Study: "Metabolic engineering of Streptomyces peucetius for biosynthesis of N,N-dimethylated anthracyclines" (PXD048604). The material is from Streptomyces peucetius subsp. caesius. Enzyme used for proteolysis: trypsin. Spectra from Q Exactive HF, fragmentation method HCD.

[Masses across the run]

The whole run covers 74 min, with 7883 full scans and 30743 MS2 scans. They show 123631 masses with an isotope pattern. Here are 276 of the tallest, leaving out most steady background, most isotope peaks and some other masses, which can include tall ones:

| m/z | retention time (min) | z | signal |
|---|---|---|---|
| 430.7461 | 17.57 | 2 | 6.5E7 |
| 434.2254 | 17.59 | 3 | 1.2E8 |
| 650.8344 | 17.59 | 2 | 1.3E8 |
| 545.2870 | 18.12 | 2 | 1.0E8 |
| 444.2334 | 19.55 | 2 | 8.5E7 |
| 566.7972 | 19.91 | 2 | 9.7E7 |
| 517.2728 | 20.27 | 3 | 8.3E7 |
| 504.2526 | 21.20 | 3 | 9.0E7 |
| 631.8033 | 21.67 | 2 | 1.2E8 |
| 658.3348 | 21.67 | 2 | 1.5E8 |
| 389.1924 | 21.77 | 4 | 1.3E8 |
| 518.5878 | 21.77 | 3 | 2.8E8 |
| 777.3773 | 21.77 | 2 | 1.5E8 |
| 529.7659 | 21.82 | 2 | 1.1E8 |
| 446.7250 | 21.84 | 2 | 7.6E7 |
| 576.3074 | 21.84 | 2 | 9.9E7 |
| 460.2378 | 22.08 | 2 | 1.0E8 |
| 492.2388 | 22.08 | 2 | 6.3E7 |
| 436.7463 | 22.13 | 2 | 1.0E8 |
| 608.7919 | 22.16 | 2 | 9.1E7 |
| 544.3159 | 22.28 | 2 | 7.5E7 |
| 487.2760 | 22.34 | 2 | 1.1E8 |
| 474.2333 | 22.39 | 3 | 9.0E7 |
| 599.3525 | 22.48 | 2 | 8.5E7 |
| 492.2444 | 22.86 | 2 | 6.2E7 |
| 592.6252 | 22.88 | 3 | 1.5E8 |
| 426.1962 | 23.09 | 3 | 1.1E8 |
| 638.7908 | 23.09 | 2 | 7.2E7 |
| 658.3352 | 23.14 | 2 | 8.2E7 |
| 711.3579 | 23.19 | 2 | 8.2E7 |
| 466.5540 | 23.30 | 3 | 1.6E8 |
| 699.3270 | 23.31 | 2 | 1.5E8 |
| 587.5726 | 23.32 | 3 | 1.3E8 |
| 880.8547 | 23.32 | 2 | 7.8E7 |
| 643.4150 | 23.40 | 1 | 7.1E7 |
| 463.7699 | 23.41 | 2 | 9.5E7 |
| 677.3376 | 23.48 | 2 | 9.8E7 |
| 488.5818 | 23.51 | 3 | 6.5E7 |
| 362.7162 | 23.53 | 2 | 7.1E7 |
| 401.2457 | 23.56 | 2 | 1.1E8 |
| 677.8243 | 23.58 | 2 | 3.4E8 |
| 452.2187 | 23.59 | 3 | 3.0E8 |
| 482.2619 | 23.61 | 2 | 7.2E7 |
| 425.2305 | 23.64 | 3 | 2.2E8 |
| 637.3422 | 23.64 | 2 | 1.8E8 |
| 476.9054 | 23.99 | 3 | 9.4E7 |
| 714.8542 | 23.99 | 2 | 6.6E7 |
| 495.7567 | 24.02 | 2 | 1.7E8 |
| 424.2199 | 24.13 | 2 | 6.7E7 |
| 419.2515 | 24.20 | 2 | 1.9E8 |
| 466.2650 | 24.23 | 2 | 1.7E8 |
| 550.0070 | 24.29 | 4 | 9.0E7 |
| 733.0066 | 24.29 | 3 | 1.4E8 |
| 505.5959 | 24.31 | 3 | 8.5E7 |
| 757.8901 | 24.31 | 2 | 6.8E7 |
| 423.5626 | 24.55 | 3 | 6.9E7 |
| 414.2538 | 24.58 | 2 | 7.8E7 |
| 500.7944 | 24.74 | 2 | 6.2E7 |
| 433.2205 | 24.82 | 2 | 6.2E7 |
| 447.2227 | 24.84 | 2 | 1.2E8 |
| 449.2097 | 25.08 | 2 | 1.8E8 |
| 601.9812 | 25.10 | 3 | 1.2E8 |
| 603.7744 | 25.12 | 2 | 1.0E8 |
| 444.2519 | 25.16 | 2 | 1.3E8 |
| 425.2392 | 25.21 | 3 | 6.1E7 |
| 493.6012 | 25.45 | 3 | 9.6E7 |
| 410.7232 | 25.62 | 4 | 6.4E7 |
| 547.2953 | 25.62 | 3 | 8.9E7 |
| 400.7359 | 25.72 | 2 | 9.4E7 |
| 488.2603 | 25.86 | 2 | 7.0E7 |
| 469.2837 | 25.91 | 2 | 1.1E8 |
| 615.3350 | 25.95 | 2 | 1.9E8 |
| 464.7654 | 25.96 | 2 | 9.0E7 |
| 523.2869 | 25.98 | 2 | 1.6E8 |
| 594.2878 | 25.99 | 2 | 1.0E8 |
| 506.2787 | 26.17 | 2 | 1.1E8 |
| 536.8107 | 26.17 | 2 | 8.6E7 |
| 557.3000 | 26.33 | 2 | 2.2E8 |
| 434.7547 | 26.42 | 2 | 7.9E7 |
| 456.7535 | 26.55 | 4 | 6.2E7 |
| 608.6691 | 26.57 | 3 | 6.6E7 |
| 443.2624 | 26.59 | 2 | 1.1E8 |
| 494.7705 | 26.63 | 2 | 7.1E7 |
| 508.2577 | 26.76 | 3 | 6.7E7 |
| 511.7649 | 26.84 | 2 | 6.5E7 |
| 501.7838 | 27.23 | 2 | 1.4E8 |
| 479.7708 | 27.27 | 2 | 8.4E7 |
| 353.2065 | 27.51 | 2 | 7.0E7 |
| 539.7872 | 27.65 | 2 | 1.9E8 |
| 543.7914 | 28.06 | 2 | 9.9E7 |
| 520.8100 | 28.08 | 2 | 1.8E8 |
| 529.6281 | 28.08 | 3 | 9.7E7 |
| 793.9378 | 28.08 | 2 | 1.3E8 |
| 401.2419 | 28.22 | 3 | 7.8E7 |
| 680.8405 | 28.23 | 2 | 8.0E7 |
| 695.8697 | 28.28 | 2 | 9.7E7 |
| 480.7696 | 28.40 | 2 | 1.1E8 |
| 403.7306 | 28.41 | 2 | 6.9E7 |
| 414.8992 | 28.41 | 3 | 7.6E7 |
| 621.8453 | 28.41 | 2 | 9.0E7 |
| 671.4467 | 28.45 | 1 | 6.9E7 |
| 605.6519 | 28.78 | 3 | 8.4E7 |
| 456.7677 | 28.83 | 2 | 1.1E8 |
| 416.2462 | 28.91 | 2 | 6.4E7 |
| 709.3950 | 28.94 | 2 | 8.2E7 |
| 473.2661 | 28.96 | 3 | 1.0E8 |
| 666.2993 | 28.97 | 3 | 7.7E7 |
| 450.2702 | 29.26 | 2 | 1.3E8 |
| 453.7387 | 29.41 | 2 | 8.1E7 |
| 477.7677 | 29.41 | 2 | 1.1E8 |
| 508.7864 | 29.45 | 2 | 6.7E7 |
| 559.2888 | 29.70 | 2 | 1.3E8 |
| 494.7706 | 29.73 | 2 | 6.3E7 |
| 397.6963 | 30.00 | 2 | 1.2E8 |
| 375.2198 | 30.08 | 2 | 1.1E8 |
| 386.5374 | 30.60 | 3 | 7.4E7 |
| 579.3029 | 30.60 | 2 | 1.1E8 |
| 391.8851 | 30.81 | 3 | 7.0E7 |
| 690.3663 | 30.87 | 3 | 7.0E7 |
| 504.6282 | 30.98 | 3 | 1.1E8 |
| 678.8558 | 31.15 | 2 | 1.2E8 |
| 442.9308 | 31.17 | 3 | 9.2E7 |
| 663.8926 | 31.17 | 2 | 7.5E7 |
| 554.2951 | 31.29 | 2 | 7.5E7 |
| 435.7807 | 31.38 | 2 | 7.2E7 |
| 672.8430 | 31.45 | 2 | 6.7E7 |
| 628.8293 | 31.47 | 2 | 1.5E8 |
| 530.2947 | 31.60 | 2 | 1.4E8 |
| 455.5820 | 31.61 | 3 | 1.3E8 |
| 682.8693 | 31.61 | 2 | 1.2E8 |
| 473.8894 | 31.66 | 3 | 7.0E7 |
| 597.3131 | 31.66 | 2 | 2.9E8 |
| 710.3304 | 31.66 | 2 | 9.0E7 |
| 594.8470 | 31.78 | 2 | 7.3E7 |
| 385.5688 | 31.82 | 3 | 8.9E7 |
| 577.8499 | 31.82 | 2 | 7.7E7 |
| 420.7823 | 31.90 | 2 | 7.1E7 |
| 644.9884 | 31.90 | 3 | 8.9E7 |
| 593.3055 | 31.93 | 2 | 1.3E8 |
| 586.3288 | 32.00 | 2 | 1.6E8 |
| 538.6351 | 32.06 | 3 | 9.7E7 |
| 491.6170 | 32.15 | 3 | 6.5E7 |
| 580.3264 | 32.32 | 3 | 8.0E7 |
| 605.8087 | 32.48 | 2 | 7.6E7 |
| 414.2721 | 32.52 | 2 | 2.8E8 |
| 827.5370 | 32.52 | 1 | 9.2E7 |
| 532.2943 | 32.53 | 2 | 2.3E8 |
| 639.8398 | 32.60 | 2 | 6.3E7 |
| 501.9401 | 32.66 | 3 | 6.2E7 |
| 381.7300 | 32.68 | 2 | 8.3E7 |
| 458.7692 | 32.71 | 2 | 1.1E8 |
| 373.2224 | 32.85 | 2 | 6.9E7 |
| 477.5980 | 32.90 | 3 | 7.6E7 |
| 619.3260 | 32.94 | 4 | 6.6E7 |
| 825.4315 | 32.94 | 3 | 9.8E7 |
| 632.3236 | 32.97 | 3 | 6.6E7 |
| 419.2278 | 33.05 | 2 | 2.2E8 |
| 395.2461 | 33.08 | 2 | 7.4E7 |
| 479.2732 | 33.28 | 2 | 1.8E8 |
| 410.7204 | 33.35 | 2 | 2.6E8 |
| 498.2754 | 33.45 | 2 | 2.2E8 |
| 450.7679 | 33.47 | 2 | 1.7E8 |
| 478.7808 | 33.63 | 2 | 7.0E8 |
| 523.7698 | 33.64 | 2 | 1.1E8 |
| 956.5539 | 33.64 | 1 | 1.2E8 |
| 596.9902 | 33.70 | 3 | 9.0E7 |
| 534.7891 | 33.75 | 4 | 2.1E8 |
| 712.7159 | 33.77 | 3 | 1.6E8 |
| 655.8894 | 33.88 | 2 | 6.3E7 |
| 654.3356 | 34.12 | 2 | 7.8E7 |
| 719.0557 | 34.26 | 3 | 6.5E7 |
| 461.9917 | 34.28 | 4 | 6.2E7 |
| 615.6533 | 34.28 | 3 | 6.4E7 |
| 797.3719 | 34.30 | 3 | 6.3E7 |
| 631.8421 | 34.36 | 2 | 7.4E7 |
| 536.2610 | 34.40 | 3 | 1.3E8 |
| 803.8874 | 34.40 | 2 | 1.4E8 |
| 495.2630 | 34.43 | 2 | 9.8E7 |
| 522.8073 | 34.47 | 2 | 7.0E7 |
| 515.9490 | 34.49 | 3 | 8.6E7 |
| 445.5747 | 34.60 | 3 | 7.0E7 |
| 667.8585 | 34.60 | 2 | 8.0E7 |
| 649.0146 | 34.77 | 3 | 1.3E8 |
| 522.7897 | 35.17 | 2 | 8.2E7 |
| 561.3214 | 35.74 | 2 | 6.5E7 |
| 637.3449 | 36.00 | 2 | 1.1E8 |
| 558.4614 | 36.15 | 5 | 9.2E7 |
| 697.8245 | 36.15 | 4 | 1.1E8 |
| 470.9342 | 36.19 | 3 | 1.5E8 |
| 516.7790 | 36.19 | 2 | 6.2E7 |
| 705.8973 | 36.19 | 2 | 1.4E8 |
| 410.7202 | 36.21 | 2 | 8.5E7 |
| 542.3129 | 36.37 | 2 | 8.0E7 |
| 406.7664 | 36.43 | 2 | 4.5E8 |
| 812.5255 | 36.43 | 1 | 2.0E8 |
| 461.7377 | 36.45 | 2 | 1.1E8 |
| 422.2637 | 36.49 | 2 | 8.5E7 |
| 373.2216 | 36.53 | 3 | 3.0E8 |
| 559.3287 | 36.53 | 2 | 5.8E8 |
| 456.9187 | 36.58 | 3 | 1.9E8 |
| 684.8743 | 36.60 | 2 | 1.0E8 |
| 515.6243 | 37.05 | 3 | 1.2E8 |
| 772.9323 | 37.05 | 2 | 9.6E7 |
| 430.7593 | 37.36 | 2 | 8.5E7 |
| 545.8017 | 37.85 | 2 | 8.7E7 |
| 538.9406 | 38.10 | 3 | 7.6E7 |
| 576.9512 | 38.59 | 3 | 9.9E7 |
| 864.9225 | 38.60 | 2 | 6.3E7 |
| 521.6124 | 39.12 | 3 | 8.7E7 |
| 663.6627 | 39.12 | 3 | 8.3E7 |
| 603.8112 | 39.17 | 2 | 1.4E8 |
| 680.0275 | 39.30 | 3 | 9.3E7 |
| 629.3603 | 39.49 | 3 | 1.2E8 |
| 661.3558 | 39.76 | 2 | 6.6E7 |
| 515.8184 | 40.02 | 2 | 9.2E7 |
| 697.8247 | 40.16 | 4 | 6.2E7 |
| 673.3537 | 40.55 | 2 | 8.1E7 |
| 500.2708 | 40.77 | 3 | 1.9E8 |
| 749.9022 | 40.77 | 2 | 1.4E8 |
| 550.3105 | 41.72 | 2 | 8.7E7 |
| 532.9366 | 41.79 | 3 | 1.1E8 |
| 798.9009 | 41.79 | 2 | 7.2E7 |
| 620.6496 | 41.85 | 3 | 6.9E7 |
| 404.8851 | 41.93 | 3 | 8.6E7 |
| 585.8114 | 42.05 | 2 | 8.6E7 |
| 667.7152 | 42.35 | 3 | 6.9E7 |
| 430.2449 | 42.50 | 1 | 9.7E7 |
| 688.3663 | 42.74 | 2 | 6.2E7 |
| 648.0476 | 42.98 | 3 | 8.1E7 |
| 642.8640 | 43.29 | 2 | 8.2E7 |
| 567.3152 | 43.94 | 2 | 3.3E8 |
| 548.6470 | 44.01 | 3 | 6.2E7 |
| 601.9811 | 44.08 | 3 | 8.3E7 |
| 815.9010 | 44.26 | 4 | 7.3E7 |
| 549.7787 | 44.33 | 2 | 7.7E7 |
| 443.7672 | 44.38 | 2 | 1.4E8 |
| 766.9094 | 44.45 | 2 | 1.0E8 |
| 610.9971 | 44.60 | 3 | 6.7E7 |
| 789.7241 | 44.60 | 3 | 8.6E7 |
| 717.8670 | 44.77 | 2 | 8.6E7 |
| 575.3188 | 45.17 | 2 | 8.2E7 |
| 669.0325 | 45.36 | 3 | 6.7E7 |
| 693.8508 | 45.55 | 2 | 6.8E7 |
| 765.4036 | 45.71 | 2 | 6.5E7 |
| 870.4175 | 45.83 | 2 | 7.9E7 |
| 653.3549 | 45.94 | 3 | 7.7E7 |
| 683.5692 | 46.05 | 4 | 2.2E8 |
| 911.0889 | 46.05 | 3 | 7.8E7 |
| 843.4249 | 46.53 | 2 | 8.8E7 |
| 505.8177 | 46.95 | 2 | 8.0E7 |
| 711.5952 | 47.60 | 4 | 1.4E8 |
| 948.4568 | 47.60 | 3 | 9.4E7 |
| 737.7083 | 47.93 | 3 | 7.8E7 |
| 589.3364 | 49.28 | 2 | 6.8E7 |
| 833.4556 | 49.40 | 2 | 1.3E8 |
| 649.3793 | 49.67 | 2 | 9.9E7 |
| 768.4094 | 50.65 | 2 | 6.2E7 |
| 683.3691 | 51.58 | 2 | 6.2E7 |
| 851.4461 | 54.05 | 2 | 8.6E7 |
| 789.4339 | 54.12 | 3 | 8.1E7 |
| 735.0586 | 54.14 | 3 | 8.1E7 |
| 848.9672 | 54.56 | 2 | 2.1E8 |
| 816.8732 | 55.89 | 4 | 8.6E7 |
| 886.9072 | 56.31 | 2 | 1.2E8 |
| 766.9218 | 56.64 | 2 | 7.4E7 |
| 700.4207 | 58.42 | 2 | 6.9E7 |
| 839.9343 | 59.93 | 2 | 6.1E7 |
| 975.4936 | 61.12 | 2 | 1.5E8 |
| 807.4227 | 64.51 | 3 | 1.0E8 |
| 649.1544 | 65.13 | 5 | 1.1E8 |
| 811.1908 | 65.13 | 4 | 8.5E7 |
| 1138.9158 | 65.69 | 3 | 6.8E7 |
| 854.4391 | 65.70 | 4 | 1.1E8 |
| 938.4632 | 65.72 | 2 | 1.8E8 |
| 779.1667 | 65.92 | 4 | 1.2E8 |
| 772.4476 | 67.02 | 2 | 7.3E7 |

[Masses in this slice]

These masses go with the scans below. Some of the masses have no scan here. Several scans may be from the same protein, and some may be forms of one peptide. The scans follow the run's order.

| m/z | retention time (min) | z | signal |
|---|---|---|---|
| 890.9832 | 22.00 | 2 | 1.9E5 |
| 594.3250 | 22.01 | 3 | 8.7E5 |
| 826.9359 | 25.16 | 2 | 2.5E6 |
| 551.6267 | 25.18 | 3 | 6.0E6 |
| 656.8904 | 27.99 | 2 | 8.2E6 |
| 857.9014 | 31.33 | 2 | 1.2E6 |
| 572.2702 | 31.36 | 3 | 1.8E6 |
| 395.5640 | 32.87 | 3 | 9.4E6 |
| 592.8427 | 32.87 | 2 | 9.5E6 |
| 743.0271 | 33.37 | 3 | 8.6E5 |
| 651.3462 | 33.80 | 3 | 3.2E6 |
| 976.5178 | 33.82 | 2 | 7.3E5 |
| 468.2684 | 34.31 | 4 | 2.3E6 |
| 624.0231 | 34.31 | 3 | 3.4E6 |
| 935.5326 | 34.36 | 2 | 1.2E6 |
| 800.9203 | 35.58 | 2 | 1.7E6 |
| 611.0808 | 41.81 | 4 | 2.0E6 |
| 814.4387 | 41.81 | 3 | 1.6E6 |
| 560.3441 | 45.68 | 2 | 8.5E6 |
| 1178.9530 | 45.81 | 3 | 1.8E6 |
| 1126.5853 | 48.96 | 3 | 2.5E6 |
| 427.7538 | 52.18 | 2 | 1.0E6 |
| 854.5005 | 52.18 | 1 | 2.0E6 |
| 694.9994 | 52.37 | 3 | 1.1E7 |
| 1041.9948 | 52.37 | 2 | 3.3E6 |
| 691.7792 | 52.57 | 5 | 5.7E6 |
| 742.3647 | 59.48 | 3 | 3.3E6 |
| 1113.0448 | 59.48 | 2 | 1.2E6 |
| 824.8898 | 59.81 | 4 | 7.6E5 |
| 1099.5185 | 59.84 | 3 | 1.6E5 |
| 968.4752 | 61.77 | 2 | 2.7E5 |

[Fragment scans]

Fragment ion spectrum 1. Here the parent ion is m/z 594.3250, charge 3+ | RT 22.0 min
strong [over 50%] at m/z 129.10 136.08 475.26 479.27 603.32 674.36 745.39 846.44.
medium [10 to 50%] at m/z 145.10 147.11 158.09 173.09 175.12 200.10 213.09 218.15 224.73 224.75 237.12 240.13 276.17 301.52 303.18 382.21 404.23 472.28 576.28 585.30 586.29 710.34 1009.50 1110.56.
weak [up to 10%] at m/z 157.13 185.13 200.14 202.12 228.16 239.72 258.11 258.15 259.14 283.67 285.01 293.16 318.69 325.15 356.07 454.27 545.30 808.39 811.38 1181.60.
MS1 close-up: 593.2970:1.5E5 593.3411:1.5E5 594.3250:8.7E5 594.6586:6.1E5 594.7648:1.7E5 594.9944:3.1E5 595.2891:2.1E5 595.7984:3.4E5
Ions assigned: y1 at 175.12, y2 at 276.17, y3 at 404.23, y4 at 475.26, y5 at 603.32, y6 at 674.36, y7 at 745.39, y8 at 846.44, y9 at 1009.50, y10 at 1110.56, y11 at 1181.60, b2 at 258.15, b4 at 472.28, y1-NH3 at 158.09, y2-NH3 at 259.14, y5-H2O at 585.30, y5-NH3 at 586.29, y5-H2O^2 at 293.16, b2-H2O at 240.13, b4-H2O at 454.27, b10-H2O^2 at 545.30, internal-AT-CO at 145.10, internal-AT at 173.09, internal-AQ at 200.10, internal-KA at 200.14, Y immonium at 136.08
Call: KETIKATYTAAQAQTR (prob. 0.99)
Source protein: PspA/IM30 family protein (OGH68_09520, A0ABY6I4D9)

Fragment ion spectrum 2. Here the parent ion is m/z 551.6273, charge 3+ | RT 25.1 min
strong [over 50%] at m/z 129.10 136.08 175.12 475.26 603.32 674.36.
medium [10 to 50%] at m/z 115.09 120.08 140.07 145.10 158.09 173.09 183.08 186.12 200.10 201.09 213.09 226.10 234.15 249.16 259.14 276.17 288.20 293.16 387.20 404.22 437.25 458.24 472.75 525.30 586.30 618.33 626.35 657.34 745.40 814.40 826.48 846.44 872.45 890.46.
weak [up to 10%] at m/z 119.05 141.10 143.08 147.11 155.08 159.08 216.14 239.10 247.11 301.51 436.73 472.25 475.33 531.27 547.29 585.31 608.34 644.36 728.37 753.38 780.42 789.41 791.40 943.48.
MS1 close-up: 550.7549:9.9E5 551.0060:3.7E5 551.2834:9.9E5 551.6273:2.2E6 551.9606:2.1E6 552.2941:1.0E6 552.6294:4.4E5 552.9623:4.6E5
Against scan 1, this peptide measures about 128.09 Da lighter. The peaks in common include that scan's y1, y2, y3, y4, y5, y6, y7 and y8.
Ions assigned: y1 at 175.12, y2 at 276.17, y3 at 404.22, y4 at 475.26, y5 at 603.32, y6 at 674.36, y7 at 745.40, y8 at 846.44, y1-NH3 at 158.09, y2-NH3 at 259.14, y3-NH3 at 387.20, y5-H2O at 585.31, y5-NH3 at 586.30, y5-H2O^2 at 293.16, y6-NH3 at 657.34, y7-NH3 at 728.37, b2-H2O at 213.09, b5-H2O at 525.30, b6-H2O at 626.35, b7-H2O at 789.41, b8-H2O at 890.46, internal-AA-CO at 115.09, internal-AA at 143.08, internal-AT-CO at 145.10, internal-AT-H2O at 155.08, internal-AT at 173.09, internal-AQ at 200.10, Y immonium at 136.08
Call: ETIKATYTAAQAQTR (prob. 0.99)
Source protein: PspA/IM30 family protein (OGH68_09520, A0ABY6I4D9)

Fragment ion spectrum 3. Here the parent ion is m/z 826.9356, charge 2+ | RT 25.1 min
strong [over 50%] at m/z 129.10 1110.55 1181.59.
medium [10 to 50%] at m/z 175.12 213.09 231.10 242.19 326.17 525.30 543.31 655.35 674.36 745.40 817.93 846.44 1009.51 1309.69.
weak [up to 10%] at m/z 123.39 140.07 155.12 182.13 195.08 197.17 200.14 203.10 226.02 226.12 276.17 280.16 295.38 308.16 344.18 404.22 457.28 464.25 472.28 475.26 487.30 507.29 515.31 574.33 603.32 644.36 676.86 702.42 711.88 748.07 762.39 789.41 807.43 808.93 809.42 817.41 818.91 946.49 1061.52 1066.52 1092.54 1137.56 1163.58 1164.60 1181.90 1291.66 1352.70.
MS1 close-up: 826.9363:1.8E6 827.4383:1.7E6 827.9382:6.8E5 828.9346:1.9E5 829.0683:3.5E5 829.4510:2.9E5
Same neutral mass as scan 2, at another charge and at about the same time. Recurring here: scan 2's y1, y2, y3, y4, y5, y6, y7 and y8.
Ions assigned: y1 at 175.12, y2 at 276.17, y3 at 404.22, y4 at 475.26, y5 at 603.32, y6 at 674.36, y7 at 745.40, y8 at 846.44, y9 at 1009.51, y10 at 1110.55, y11 at 1181.59, y12 at 1309.69, y12^2 at 655.35, y13^2 at 711.88, b2 at 231.10, b3 at 344.18, b4 at 472.28, b5 at 543.31, b6 at 644.36, b7 at 807.43, y10-H2O at 1092.54, y11-H2O at 1163.58, b2-H2O at 213.09, b3-H2O at 326.17, b5-H2O at 525.30, b7-H2O at 789.41, a2 at 203.10, precursor-H2O^2 at 817.93, internal-KA at 200.14, internal-IK at 242.19, internal-KATY at 464.25
Call: ETIKATYTAAQAQTR (prob. 0.99)
Source protein: PspA/IM30 family protein (OGH68_09520, A0ABY6I4D9)

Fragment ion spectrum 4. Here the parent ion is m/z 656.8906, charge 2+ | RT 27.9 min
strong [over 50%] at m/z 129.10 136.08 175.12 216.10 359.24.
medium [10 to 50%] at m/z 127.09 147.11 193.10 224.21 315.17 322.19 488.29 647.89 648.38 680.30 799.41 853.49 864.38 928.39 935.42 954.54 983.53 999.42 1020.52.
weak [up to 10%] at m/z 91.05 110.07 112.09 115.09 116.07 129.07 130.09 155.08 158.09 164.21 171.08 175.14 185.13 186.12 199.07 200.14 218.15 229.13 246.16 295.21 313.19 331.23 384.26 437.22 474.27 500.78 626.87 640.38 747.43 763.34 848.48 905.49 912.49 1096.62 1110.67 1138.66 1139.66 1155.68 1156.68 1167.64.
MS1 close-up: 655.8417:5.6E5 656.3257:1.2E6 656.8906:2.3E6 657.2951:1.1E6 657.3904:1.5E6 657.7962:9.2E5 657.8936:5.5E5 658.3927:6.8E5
Ions assigned: y1 at 175.12, y2 at 246.16, y3 at 359.24, y4 at 474.27, y9^2 at 500.78, b2 at 200.14, b4 at 384.26, b9 at 954.54, b11 at 1138.66, y1-NH3 at 158.09, y2-NH3 at 229.13, y7-NH3 at 799.41, y8-NH3 at 912.49, y9-NH3 at 983.53, y10-NH3 at 1096.62, y11-NH3 at 1167.64, b3-H2O at 295.21, a11 at 1110.67, precursor-NH3^2 at 648.38, R-NH3 immonium at 112.09, b11 13C at 1139.66
Call: KALALGREDLAR (prob. 0.99)
Source protein: PspA/IM30 family protein (OGH68_09520, A0ABY6I4D9)

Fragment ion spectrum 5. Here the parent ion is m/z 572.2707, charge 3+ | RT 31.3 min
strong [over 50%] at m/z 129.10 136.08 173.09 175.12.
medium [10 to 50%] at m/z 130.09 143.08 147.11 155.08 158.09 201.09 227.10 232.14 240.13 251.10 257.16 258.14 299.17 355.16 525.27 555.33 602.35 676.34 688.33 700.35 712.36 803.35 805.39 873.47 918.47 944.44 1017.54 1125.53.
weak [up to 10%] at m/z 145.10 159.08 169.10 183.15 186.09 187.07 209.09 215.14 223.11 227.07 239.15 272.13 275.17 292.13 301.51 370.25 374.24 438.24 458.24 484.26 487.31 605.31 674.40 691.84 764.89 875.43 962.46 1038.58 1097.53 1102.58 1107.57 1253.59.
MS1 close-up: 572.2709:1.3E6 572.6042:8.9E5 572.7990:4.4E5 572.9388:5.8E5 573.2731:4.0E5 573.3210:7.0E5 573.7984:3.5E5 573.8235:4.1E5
Ions assigned: y1 at 147.11, y2 at 275.17, y3 at 438.24, y4 at 525.27, y5 at 688.33, y6 at 803.35, y11^2 at 700.35, b2 at 201.09, y1-H2O at 129.10, y1-NH3 at 130.09, y2-H2O at 257.16, y2-NH3 at 258.14, y11-NH3^2 at 691.84, a2 at 173.09, internal-PRET at 484.26, internal-PRETLD at 712.36, Y immonium at 136.08
Call: AEDPRETLDYSYQK (prob. 0.99)
Source protein: PspA/IM30 family protein (OGH68_09520, A0ABY6I4D9)

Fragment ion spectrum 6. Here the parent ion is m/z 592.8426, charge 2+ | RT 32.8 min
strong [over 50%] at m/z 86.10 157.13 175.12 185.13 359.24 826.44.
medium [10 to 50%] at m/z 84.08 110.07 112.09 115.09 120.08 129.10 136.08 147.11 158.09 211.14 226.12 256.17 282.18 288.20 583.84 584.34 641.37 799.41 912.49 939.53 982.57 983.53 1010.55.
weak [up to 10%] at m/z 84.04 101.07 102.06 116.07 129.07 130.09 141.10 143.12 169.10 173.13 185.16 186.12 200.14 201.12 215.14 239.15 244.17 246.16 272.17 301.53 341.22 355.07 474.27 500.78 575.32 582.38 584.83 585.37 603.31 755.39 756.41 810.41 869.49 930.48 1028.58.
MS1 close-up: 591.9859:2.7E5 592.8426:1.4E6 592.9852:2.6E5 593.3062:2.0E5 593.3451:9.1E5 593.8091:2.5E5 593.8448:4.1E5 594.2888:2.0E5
Against scan 4, this peptide measures about 128.10 Da lighter. Shared peaks include scan 4's y1, y2, y3, y4 and y9^2. Shifted by that mass: that scan's b4 to 256.17 (b3 here), b9 to 826.44 (b8 here), b11 to 1010.55 (b10 here).
Ions assigned: y1 at 175.12, y2 at 246.16, y3 at 359.24, y4 at 474.27, y5 at 603.31, y9^2 at 500.78, b2 at 185.13, b3 at 256.17, b6 at 582.38, b8 at 826.44, b9 at 939.53, b10 at 1010.55, y1-NH3 at 158.09, y7-NH3 at 799.41, y8-NH3 at 912.49, y9-NH3 at 983.53, a2 at 157.13, a10 at 982.57, precursor-H2O^2 at 583.84, E-H2O immonium at 84.04, L/I immonium at 86.10, E immonium at 102.06, R-NH3 immonium at 112.09, precursor-H2O^2 13C at 584.34
Call: ALALGREDLAR (prob. 0.99)
Source protein: PspA/IM30 family protein (OGH68_09520, A0ABY6I4D9)

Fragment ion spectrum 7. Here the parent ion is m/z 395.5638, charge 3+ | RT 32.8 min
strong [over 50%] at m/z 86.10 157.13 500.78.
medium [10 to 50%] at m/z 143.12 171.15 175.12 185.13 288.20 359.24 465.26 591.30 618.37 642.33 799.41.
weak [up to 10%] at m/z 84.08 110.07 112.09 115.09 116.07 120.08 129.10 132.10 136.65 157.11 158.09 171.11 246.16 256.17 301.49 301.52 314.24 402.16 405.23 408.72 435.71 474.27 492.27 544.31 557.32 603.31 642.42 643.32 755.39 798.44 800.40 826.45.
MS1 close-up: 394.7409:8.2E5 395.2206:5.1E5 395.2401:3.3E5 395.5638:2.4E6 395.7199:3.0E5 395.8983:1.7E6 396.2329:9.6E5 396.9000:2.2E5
The same neutral mass as scan 6, in a different charge state and at about the same time. The peaks in common include that scan's b3, b8, y1, y2, y3, y4, y5 and y9^2.
Ions assigned: y1 at 175.12, y2 at 246.16, y3 at 359.24, y4 at 474.27, y5 at 603.31, y7^2 at 408.72, y8^2 at 465.26, y9^2 at 500.78, y10^2 at 557.32, b2 at 185.13, b3 at 256.17, b8 at 826.45, y1-H2O at 157.11, y1-NH3 at 158.09, y7-NH3 at 799.41, a2 at 157.13, a8 at 798.44, internal-LG-CO at 143.12, internal-LG at 171.11, L/I immonium at 86.10, R-NH3 immonium at 112.09
Call: ALALGREDLAR (prob. 0.99)
Source protein: PspA/IM30 family protein (OGH68_09520, A0ABY6I4D9)

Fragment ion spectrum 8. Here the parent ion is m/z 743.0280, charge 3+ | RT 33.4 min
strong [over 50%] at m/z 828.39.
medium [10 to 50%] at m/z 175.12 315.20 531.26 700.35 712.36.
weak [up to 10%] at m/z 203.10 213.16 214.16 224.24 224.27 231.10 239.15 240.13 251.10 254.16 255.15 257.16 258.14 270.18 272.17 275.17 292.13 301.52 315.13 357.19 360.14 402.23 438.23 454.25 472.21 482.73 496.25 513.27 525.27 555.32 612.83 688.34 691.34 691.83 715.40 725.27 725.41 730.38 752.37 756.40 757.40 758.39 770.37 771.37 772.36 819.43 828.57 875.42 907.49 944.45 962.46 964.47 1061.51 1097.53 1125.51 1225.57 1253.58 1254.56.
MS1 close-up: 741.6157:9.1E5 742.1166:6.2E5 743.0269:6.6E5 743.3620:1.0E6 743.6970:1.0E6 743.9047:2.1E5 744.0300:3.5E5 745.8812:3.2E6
Ions assigned: y2 at 275.17, y3 at 438.23, y4 at 525.27, y5 at 688.34, y11^2 at 700.35, b4 at 513.27, b6^2 at 357.19, b7 at 828.39, b13^2 at 770.37, y2-H2O at 257.16, y2-NH3 at 258.14, y11-H2O^2 at 691.34, y11-NH3^2 at 691.83, b4-NH3 at 496.25, a2 at 214.16, internal-ET-CO at 203.10, internal-ET at 231.10, internal-YS at 251.10, internal-PR at 254.16, internal-YQ at 292.13, internal-DRAE at 472.21, internal-PRETLD at 712.36
Call: (cam)-ALDRAEDPRETLDYSYQK (prob. 0.35)
Source protein: PspA/IM30 family protein (OGH68_09520, A0ABY6I4D9), if the peptide is right

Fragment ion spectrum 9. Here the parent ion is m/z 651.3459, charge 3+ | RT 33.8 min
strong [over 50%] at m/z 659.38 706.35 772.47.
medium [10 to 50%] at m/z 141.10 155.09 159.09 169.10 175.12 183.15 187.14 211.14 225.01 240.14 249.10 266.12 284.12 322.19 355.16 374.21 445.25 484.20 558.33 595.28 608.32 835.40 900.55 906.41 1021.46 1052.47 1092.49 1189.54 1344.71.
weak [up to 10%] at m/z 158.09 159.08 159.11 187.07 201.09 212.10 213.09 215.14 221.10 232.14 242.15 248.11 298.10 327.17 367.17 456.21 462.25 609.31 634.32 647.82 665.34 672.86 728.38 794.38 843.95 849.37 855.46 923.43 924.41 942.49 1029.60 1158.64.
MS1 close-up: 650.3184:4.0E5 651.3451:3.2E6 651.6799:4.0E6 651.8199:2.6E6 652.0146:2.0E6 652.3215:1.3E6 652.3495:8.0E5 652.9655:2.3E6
Ions assigned: y1 at 175.12, y3 at 374.21, y4 at 445.25, y5 at 558.33, y6 at 659.38, y7 at 772.47, y8 at 900.55, y9 at 1029.60, y10 at 1158.64, y12 at 1344.71, y12^2 at 672.86, y15^2 at 843.95, b2 at 266.12, b3 at 367.17, b5 at 608.32, b6 at 665.34, b7 at 794.38, b8 at 923.43, b9 at 1052.47, y1-NH3 at 158.09, y13-NH3^2 at 728.38, b2-H2O at 248.11, b2-NH3 at 249.10, b4-H2O at 462.25
Call: HQTLQGEEEKLTLAAQR (prob. 0.99)
Source protein: PspA/IM30 family protein (OGH68_09520, A0ABY6I4D9)

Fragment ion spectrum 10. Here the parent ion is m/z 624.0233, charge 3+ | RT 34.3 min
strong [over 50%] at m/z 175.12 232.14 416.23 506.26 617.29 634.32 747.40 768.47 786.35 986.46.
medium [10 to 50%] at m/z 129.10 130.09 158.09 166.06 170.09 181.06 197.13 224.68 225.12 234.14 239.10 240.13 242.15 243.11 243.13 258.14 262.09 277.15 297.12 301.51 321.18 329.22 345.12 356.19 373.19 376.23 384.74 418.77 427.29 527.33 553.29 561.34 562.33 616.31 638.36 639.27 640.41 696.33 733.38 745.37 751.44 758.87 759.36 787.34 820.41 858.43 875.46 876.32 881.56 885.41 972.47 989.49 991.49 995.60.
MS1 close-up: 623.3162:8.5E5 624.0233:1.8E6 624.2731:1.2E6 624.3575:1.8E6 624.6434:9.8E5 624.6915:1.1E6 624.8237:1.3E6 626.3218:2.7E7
Ions assigned: y2 at 234.14, y3 at 321.18, y4^2 at 225.12, y5 at 506.26, y6 at 634.32, y7 at 747.40, y8 at 875.46, y9 at 989.49, b4 at 527.33, b5 at 640.41, b6 at 768.47, b6^2 at 384.74, b7 at 881.56, b8 at 995.60, b9^2 at 562.33, y1-H2O at 129.10, y1-NH3 at 130.09, y6-H2O at 616.31, y6-NH3 at 617.29, y8-NH3 at 858.43, y9-NH3 at 972.47, b6-NH3 at 751.44, b6-NH3^2 at 376.23, internal-QLN at 356.19
Call: KRLELQLNQLQGQSSK (prob. 0.99)
Source protein: PspA/IM30 family protein (OGH68_09520, A0ABY6I4D9)

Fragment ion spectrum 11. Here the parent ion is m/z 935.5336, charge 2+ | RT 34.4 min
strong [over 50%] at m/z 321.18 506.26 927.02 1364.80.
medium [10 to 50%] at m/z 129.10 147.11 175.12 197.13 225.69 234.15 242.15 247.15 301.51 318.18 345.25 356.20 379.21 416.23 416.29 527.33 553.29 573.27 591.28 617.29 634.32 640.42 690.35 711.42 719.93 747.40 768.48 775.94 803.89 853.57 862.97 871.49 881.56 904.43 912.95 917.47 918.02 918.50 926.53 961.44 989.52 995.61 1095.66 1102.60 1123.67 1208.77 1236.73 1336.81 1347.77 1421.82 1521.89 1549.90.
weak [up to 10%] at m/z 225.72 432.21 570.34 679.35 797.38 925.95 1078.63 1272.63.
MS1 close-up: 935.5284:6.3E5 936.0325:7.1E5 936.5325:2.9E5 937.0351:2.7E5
Same neutral mass as scan 10, in a different charge state and at about the same time. Recurring here: that scan's b6, b7, b8, y2, y3, y5, y6 and y7.
Ions assigned: y1 at 147.11, y2 at 234.15, y3 at 321.18, y5 at 506.26, y6 at 634.32, y7 at 747.40, y9 at 989.52, y10 at 1102.60, y15^2 at 871.49, b4 at 527.33, b5 at 640.42, b6 at 768.48, b7 at 881.56, b8 at 995.61, b9 at 1123.67, b10 at 1236.73, b11 at 1364.80, b12 at 1421.82, b12^2 at 711.42, b13 at 1549.90, y1-H2O at 129.10, y4-NH3 at 432.21, y6-NH3 at 617.29, y15-NH3^2 at 862.97, b11-NH3 at 1347.77, a7 at 853.57, a9 at 1095.66, a11 at 1336.81, a13 at 1521.89, precursor-H2O^2 at 926.53, precursor-NH3^2 at 927.02, internal-LQ at 242.15, internal-QLN at 356.20
Call: KRLELQLNQLQGQSSK (prob. 0.99)
Source protein: PspA/IM30 family protein (OGH68_09520, A0ABY6I4D9)

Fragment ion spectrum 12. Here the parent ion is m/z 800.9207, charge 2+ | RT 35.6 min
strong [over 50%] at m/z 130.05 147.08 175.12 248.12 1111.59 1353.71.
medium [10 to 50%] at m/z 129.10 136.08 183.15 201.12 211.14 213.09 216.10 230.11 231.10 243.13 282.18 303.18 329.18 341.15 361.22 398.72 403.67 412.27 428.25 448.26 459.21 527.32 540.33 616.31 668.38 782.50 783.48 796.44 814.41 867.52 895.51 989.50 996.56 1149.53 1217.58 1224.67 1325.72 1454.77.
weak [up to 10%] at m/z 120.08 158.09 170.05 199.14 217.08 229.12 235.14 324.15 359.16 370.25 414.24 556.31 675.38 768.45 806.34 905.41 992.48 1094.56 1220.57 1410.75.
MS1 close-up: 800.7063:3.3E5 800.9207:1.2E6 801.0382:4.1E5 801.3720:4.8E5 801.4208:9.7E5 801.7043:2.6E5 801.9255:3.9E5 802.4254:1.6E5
Ions assigned: y1 at 147.08, y2 at 248.12, b4 at 412.27, b5 at 540.33, b6 at 668.38, b7 at 796.44, b7^2 at 398.72, b8 at 895.51, b8^2 at 448.26, b9 at 996.56, b10 at 1111.59, b11 at 1224.67, b12 at 1353.71, b13 at 1454.77, y1-NH3 at 130.05, y2-H2O at 230.11, y2-NH3 at 231.10, y3-H2O at 359.16, b10-NH3 at 1094.56, a7 at 768.45, a8 at 867.52, a12 at 1325.72, internal-VT at 201.12, internal-TD at 217.08, internal-DL at 229.12, internal-LE at 243.13, internal-QVT at 329.18, internal-TDLE at 459.21
Call: RAALQQQVTDLETQ (prob. 0.99)
Source protein: PspA/IM30 family protein (OGH68_09520, A0ABY6I4D9)

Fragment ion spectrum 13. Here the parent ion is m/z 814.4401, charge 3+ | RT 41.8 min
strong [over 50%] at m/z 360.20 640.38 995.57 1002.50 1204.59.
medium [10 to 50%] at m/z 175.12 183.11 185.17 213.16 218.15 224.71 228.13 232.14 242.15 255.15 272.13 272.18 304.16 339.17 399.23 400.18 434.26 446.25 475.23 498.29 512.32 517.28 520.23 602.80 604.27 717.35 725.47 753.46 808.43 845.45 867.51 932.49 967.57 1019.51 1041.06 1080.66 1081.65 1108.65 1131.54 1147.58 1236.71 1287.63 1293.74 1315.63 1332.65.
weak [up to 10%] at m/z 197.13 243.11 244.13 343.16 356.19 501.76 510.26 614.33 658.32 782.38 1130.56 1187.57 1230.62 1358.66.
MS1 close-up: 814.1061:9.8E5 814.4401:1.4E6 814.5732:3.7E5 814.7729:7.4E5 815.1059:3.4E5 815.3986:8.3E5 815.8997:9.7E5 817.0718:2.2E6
Ions assigned: y1 at 175.12, y2 at 232.14, y3 at 360.20, y4 at 475.23, y5 at 604.27, y6 at 717.35, y7 at 845.45, y8 at 932.49, y9 at 1019.51, y9^2 at 510.26, y10 at 1147.58, y11 at 1204.59, y11^2 at 602.80, y12 at 1332.65, b3 at 399.23, b4 at 512.32, b5 at 640.38, b6 at 753.46, b7 at 867.51, b7^2 at 434.26, b8 at 995.57, b8^2 at 498.29, b9 at 1108.65, b10 at 1236.71, b11 at 1293.74, b18^2 at 1041.06, y11-NH3 at 1187.57, y12-NH3 at 1315.63, y12-NH3^2 at 658.32, a6 at 725.47, a8 at 967.57, precursor-NH3^3 at 808.43, internal-LN at 228.13, internal-LQ at 242.15, internal-NQ at 243.11, internal-QLN at 356.19
Call: RLELQLNQLQGQSSKLEDQGR as its M+1 isotope (prob. 0.99)
Source protein: PspA/IM30 family protein (OGH68_09520, A0ABY6I4D9)

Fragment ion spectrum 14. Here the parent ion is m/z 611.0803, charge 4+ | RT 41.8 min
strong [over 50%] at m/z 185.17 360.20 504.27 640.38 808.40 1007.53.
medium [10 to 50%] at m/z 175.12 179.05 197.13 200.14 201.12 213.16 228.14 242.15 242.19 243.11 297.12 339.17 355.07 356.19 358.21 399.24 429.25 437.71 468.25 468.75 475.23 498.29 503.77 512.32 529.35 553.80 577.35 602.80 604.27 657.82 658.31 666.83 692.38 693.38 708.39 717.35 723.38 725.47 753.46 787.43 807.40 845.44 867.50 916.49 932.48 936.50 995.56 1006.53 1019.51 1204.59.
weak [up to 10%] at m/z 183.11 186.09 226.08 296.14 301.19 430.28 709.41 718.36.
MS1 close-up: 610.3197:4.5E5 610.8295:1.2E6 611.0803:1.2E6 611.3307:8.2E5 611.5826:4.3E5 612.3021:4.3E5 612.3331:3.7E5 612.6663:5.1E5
Ions assigned: y1 at 175.12, y3 at 360.20, y4 at 475.23, y5 at 604.27, y6 at 717.35, y7 at 845.44, y8 at 932.48, y9 at 1019.51, y11 at 1204.59, y11^2 at 602.80, y12^2 at 666.83, y13^2 at 723.38, b3 at 399.24, b4 at 512.32, b5 at 640.38, b6 at 753.46, b7 at 867.50, b8 at 995.56, b8^2 at 498.29, y12-H2O^2 at 657.82, y12-NH3^2 at 658.31, a6 at 725.47
Call: RLELQLNQLQGQSSKLEDQGR as its M+1 isotope (prob. 0.99)
Source protein: PspA/IM30 family protein (OGH68_09520, A0ABY6I4D9)

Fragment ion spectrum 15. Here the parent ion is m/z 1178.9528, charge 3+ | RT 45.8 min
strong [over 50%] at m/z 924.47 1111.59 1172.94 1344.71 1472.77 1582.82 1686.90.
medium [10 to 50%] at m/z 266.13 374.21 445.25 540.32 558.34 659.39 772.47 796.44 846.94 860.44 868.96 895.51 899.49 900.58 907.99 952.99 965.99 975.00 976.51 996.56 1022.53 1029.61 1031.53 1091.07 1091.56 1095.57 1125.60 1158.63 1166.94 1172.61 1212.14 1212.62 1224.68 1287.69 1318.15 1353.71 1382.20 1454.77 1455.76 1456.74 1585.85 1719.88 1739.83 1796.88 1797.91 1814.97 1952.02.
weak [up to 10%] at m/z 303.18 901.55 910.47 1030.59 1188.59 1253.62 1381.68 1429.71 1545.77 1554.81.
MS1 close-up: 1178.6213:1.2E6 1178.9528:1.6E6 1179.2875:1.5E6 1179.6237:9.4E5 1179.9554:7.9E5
Ions assigned: y2 at 303.18, y3 at 374.21, y4 at 445.25, y5 at 558.34, y6 at 659.39, y7 at 772.47, y8 at 900.58, y9 at 1029.61, y10 at 1158.63, y11 at 1287.69, y12 at 1344.71, y13 at 1472.77, y14 at 1585.85, y15 at 1686.90, y16 at 1814.97, y16^2 at 907.99, y17 at 1952.02, y17^2 at 976.51, y19^2 at 1091.07, y21^2 at 1212.14, b5 at 540.32, b7 at 796.44, b8 at 895.51, b9 at 996.56, b10 at 1111.59, b11 at 1224.68, b12 at 1353.71, b13 at 1454.77, b14 at 1582.82, b15 at 1719.88, b15^2 at 860.44, b16^2 at 924.47, b17^2 at 975.00, b18^2 at 1031.53, b19^2 at 1095.57, b21^2 at 1188.59, b24^2 at 1381.68, y13-NH3 at 1455.76, y16-NH3 at 1797.91, b17-H2O^2 at 965.99, b18-H2O^2 at 1022.53, b25-NH3^2 at 1429.71, precursor-H2O^3 at 1172.61, precursor-NH3^3 at 1172.94, internal-QH at 266.13
Call: RAALQQQVTDLETQHQTLQGEEEKLTLAAQR as its M+1 isotope (prob. 0.99)
Source protein: PspA/IM30 family protein (OGH68_09520, A0ABY6I4D9)

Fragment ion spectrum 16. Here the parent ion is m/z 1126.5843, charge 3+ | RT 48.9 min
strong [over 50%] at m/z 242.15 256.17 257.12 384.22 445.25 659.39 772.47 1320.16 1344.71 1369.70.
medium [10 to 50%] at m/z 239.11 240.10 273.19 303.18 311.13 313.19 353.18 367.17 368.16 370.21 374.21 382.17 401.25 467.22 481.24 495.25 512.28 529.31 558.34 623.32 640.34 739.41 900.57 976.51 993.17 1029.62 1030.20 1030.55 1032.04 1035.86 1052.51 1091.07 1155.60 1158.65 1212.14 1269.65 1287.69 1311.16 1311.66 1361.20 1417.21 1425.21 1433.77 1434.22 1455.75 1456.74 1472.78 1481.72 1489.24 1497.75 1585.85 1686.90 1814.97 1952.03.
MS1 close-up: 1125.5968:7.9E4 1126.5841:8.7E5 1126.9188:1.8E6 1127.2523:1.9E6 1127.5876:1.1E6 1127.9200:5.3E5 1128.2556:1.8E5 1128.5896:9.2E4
Relative to scan 9, the neutral mass is about 1425.72 Da heavier. The peaks in common include that scan's y4, y5, y6, y7, y8, y9, y10 and y12.
Ions assigned: y2 at 303.18, y3 at 374.21, y4 at 445.25, y5 at 558.34, y6 at 659.39, y7 at 772.47, y8 at 900.57, y9 at 1029.62, y10 at 1158.65, y11 at 1287.69, y12 at 1344.71, y13 at 1472.78, y14 at 1585.85, y15 at 1686.90, y16 at 1814.97, y17 at 1952.03, y17^2 at 976.51, y19^2 at 1091.07, y20^2 at 1155.60, y21^2 at 1212.14, y22^2 at 1269.65, y23^2 at 1320.16, y24^2 at 1369.70, y26^2 at 1497.75, b3 at 256.17, b4 at 384.22, b5 at 512.28, b6 at 640.34, b7 at 739.41, y13-NH3 at 1455.75, y18-NH3^2 at 1032.04, y23-H2O^2 at 1311.16, y23-NH3^2 at 1311.66, y24-NH3^2 at 1361.20, y25-NH3^2 at 1425.21, y26-NH3^2 at 1489.24, b5-NH3 at 495.25, b6-NH3 at 623.32, internal-LQ at 242.15, internal-QQ at 257.12, internal-ALQ at 313.19, internal-LQQ at 370.21
Call: AALQQQVTDLETQHQTLQGEEEKLTLAAQR (prob. 0.99)
Source protein: PspA/IM30 family protein (OGH68_09520, A0ABY6I4D9)

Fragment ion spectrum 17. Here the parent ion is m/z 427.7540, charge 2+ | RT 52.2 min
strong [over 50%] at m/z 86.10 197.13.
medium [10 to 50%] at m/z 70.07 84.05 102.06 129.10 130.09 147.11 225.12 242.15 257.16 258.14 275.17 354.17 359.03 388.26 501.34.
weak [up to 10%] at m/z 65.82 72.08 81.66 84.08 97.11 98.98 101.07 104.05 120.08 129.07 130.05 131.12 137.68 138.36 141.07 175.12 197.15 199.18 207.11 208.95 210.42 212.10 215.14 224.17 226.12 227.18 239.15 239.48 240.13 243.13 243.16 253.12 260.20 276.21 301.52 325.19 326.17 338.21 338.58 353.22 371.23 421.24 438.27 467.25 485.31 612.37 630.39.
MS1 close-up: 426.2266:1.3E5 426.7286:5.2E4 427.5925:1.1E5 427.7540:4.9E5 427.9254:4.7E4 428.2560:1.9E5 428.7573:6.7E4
Ions assigned: y1 at 147.11, y2 at 275.17, y3 at 388.26, y4 at 501.34, y5 at 630.39, b2 at 225.12, b3 at 354.17, b4 at 467.25, y1-H2O at 129.10, y1-NH3 at 130.09, y2-H2O at 257.16, y2-NH3 at 258.14, y3-NH3 at 371.23, y5-H2O at 612.37, b2-H2O at 207.11, a1 at 84.05, a2 at 197.13, a3 at 326.17, internal-LL-CO at 199.18, internal-LE-CO at 215.14, internal-LL at 227.18, internal-LQ at 242.15, internal-LE at 243.13, K-NH3 immonium at 84.08, L/I immonium at 86.10, Q immonium at 101.07, E immonium at 102.06
Call: (pyro)-QLELLQK (prob. 0.99)
Source protein: PspA/IM30 family protein (OGH68_09520, A0ABY6I4D9)

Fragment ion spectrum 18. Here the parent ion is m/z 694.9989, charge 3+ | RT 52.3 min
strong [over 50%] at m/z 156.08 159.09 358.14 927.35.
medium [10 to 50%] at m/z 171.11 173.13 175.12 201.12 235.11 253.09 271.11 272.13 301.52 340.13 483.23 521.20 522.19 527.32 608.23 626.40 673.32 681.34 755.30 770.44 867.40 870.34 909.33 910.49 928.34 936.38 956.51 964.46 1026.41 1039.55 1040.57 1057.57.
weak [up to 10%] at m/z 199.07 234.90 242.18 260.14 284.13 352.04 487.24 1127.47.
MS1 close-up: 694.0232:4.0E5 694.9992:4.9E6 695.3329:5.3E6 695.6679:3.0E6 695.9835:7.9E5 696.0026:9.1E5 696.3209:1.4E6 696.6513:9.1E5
Ions assigned: y1 at 156.08, y2 at 271.11, y3 at 358.14, y4 at 521.20, y5 at 608.23, y6 at 755.30, y7 at 870.34, y8 at 927.35, y9 at 1026.41, y10 at 1127.47, b2 at 171.11, b5 at 527.32, b6 at 626.40, b8 at 770.44, b9 at 956.51, b10 at 1057.57, b18^2 at 964.46, y2-H2O at 253.09, y3-H2O at 340.13, y8-H2O at 909.33, b10-H2O at 1039.55, internal-TV-CO at 173.13, internal-TV at 201.12, internal-FS at 235.11, internal-VGD at 272.13, W immonium at 159.09
Call: VAIKDVSGWTVGDFSYSDH (prob. 0.99)

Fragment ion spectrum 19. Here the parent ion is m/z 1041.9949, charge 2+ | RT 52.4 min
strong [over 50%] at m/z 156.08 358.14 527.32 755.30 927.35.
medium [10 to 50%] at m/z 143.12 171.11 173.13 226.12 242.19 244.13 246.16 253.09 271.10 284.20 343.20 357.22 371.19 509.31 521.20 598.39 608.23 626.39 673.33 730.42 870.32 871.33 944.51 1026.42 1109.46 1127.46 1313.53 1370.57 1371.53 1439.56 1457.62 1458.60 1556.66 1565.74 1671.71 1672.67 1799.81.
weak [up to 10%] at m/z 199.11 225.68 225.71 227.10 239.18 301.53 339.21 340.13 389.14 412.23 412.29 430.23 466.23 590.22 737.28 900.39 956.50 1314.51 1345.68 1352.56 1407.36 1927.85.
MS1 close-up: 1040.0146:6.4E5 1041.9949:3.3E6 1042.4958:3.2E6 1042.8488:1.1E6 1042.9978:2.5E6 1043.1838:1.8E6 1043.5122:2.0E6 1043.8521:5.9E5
Same neutral mass as scan 18, at another charge and at about the same time. Recurring here: scan 18's y3, y4, y5, y6, y7, y8, y9 and y10.
Ions assigned: y1 at 156.08, y2 at 271.10, y3 at 358.14, y4 at 521.20, y5 at 608.23, y6 at 755.30, y7 at 870.32, y8 at 927.35, y9 at 1026.42, y10 at 1127.46, y11 at 1313.53, y12 at 1370.57, y13 at 1457.62, y14 at 1556.66, y15 at 1671.71, y16 at 1799.81, y16^2 at 900.39, b2 at 171.11, b3 at 284.20, b4 at 412.29, b5 at 527.32, b6 at 626.39, y2-H2O at 253.09, y3-H2O at 340.13, y5-H2O at 590.22, y10-H2O at 1109.46, y12-H2O at 1352.56, b5-H2O at 509.31, a2 at 143.12, a6 at 598.39, internal-IK at 242.19, internal-KD at 244.13, internal-KDV at 343.20, internal-IKD at 357.22, internal-KDVS at 430.23
Call: VAIKDVSGWTVGDFSYSDH (prob. 0.99)

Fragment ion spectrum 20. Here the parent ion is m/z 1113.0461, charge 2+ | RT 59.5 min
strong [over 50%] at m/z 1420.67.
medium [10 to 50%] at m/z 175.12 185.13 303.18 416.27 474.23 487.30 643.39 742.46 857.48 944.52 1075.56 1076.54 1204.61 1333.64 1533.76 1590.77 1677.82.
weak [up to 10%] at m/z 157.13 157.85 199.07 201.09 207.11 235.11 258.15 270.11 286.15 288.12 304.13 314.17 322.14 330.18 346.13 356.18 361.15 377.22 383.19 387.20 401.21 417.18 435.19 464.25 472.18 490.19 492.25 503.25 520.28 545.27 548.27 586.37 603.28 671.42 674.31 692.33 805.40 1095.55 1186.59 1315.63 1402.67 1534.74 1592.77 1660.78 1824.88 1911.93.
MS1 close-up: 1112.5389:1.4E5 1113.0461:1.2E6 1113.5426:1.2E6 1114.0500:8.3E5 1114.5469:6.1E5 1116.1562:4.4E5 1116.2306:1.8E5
Ions assigned: y1 at 175.12, y2 at 303.18, y3 at 416.27, y4 at 487.30, y5 at 586.37, y6 at 643.39, y7 at 742.46, y8 at 857.48, y9 at 944.52, y10 at 1075.56, y11 at 1204.61, y12 at 1333.64, y13 at 1420.67, y14 at 1533.76, y15 at 1590.77, y16 at 1677.82, y17 at 1824.88, b2 at 185.13, b3 at 314.17, b5 at 548.27, b7 at 692.33, b8 at 805.40, y2-NH3 at 286.15, y11-H2O at 1186.59, y12-H2O at 1315.63, y13-H2O at 1402.67, y16-NH3 at 1660.78, b4-H2O at 383.19, b7-H2O at 674.31, a2 at 157.13, a5 at 520.28, internal-AE at 201.09, internal-SF-CO at 207.11, internal-SF at 235.11, internal-SGI at 258.15, internal-AES-H2O at 270.11, internal-AES at 288.12, internal-SFS-H2O at 304.13, internal-SFS at 322.14, internal-AESF at 435.19
Call: IAESFSGISEEMSDVGVAIQR (prob. 0.99)
Source protein: PspA/IM30 family protein (OGH68_09520, A0ABY6I4D9)

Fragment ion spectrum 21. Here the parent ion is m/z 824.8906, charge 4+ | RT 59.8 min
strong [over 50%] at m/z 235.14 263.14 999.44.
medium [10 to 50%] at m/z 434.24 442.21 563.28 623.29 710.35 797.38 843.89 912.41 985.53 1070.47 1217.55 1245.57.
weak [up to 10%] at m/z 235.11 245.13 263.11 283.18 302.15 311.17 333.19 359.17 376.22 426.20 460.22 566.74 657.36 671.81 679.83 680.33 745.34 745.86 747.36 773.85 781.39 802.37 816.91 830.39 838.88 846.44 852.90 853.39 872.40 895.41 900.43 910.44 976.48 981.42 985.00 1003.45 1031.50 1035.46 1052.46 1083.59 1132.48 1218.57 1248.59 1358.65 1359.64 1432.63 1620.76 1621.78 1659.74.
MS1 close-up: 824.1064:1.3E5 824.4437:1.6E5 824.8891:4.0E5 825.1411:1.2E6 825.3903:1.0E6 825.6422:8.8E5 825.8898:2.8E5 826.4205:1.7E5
Ions assigned: y3 at 333.19, y4 at 434.24, y5 at 563.28, y6 at 710.35, y7 at 797.38, y8 at 912.41, y9 at 999.44, y10 at 1070.47, y11 at 1217.55, y14 at 1432.63, y16^2 at 838.88, y17^2 at 895.41, b2 at 263.14, b3 at 376.22, b13^3 at 460.22, y9-H2O at 981.42, y10-H2O at 1052.46, y16-NH3 at 1659.74, b2-H2O at 245.13, b14-H2O^2 at 745.34, b20-H2O^2 at 1031.50, a2 at 235.14, internal-SF at 235.11, internal-PFG at 302.15, internal-PGGV at 311.17, internal-PFGG at 359.17, internal-PGGVD at 426.20
Call: YVIPGGVDAHTHMELPFGGTFASDSFETGTR (prob. 0.99)

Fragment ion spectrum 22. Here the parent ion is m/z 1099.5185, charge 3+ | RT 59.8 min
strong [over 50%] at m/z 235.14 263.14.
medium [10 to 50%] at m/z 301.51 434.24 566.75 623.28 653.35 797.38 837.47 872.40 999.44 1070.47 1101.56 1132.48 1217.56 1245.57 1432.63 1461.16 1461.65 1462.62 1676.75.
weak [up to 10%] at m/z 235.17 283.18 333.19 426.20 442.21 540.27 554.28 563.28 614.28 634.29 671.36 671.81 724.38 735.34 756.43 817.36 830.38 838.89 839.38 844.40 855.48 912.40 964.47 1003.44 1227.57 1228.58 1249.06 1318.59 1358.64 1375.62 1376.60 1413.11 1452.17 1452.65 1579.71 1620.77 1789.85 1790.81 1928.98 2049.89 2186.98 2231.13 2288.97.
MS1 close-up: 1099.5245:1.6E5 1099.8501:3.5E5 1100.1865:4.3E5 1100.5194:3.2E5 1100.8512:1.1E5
Same neutral mass as scan 21, at another charge and at about the same time. Recurring here: scan 21's y5, y7, y8, y9, y10, y11, y14 and y16^2.
Ions assigned: y3 at 333.19, y4 at 434.24, y5 at 563.28, y7 at 797.38, y8 at 912.40, y9 at 999.44, y10 at 1070.47, y11 at 1217.56, y12 at 1318.59, y13 at 1375.62, y14 at 1432.63, y15 at 1579.71, y16 at 1676.75, y16^2 at 838.89, y17 at 1789.85, y19 at 2049.89, y20 at 2186.98, y28^2 at 1461.16, b2 at 263.14, b15 at 1620.77, y16-NH3^2 at 830.38, y28-H2O^2 at 1452.17, y28-NH3^2 at 1452.65, b26-H2O^2 at 1358.64, a2 at 235.14, internal-PGGVD at 426.20, y28^2 13C at 1461.65
Call: YVIPGGVDAHTHMELPFGGTFASDSFETGTR (prob. 0.99)

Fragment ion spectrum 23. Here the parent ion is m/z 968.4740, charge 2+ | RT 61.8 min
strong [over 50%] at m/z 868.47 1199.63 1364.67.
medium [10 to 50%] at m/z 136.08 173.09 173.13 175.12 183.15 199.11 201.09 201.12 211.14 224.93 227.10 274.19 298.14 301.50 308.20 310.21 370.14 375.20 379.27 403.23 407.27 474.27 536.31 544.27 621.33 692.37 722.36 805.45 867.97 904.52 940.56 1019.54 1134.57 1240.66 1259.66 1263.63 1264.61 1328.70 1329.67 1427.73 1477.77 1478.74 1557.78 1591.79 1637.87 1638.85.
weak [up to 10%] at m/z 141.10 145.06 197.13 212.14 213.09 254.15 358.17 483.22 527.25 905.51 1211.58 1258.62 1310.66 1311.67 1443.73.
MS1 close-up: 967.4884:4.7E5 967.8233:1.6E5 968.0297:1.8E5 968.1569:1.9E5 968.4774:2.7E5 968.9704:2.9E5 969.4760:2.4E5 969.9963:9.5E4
Ions assigned: y1 at 175.12, y3 at 375.20, y4 at 474.27, y5 at 621.33, y6 at 692.37, y7 at 805.45, y8 at 904.52, y9 at 1019.54, y10 at 1134.57, y11 at 1263.63, y12 at 1364.67, y13 at 1477.77, y15 at 1591.79, b2 at 201.09, y3-NH3 at 358.17, a2 at 173.09
Call: AEGSGGLTEDDVLAFVAER (prob. 0.99)
Probably mixed in: SLPPLVEPAAELTVDEVR/2 at m/z 968.03, with b2 at 201.12, y2 at 274.19, y3 at 403.23, y11 at 1199.63, y13 at 1427.73, y15 at 1637.87

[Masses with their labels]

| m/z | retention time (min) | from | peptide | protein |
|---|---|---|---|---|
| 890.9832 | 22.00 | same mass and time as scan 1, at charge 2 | KETIKATYTAAQAQTR | PspA/IM30 family protein (A0ABY6I4D9) |
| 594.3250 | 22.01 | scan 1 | KETIKATYTAAQAQTR | PspA/IM30 family protein (A0ABY6I4D9) |
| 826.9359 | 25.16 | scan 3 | ETIKATYTAAQAQTR | PspA/IM30 family protein (A0ABY6I4D9) |
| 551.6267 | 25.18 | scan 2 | ETIKATYTAAQAQTR | PspA/IM30 family protein (A0ABY6I4D9) |
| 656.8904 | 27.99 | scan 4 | KALALGREDLAR | PspA/IM30 family protein (A0ABY6I4D9) |
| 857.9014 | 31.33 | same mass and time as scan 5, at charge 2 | AEDPRETLDYSYQK | PspA/IM30 family protein (A0ABY6I4D9) |
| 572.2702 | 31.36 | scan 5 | AEDPRETLDYSYQK | PspA/IM30 family protein (A0ABY6I4D9) |
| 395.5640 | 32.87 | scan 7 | ALALGREDLAR | PspA/IM30 family protein (A0ABY6I4D9) |
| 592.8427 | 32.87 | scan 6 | ALALGREDLAR | PspA/IM30 family protein (A0ABY6I4D9) |
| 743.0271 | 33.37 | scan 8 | (cam)-ALDRAEDPRETLDYSYQK (only a guess) | PspA/IM30 family protein (A0ABY6I4D9), if the peptide is right |
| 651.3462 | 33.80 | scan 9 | HQTLQGEEEKLTLAAQR | PspA/IM30 family protein (A0ABY6I4D9) |
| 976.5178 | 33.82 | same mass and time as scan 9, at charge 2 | HQTLQGEEEKLTLAAQR | PspA/IM30 family protein (A0ABY6I4D9) |
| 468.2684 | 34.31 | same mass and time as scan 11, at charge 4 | KRLELQLNQLQGQSSK | PspA/IM30 family protein (A0ABY6I4D9) |
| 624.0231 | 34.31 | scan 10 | KRLELQLNQLQGQSSK | PspA/IM30 family protein (A0ABY6I4D9) |
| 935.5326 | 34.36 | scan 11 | KRLELQLNQLQGQSSK | PspA/IM30 family protein (A0ABY6I4D9) |
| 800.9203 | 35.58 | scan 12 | RAALQQQVTDLETQ | PspA/IM30 family protein (A0ABY6I4D9) |
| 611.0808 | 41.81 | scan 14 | RLELQLNQLQGQSSKLEDQGR as its M+1 isotope | PspA/IM30 family protein (A0ABY6I4D9) |
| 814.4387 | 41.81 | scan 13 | RLELQLNQLQGQSSKLEDQGR as its M+1 isotope | PspA/IM30 family protein (A0ABY6I4D9) |
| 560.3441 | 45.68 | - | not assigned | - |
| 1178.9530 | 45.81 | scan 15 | RAALQQQVTDLETQHQTLQGEEEKLTLAAQR as its M+1 isotope | PspA/IM30 family protein (A0ABY6I4D9) |
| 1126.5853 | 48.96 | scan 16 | AALQQQVTDLETQHQTLQGEEEKLTLAAQR | PspA/IM30 family protein (A0ABY6I4D9) |
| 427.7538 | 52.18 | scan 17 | (pyro)-QLELLQK | PspA/IM30 family protein (A0ABY6I4D9) |
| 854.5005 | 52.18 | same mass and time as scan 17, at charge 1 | (pyro)-QLELLQK | PspA/IM30 family protein (A0ABY6I4D9) |
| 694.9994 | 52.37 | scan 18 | VAIKDVSGWTVGDFSYSDH | - |
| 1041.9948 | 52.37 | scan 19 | VAIKDVSGWTVGDFSYSDH | - |
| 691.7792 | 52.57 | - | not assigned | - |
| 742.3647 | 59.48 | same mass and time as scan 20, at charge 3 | IAESFSGISEEMSDVGVAIQR | PspA/IM30 family protein (A0ABY6I4D9) |
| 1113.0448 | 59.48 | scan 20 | IAESFSGISEEMSDVGVAIQR | PspA/IM30 family protein (A0ABY6I4D9) |
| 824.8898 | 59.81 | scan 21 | YVIPGGVDAHTHMELPFGGTFASDSFETGTR | - |
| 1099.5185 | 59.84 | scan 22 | YVIPGGVDAHTHMELPFGGTFASDSFETGTR | - |
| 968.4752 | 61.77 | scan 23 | AEGSGGLTEDDVLAFVAER | - |

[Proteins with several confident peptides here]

- Scans 1, 2, 3, 4, 5, 6, 7, 9, 10, 11, 12, 13, 14, 15, 16, 17 and 20: 13 peptides of PspA/IM30 family protein (OGH68_09520, A0ABY6I4D9). These scans cover residues 19-39, 52-85, 91-121 and 133-169 of its 261 residues. Scan 8 may belong here too.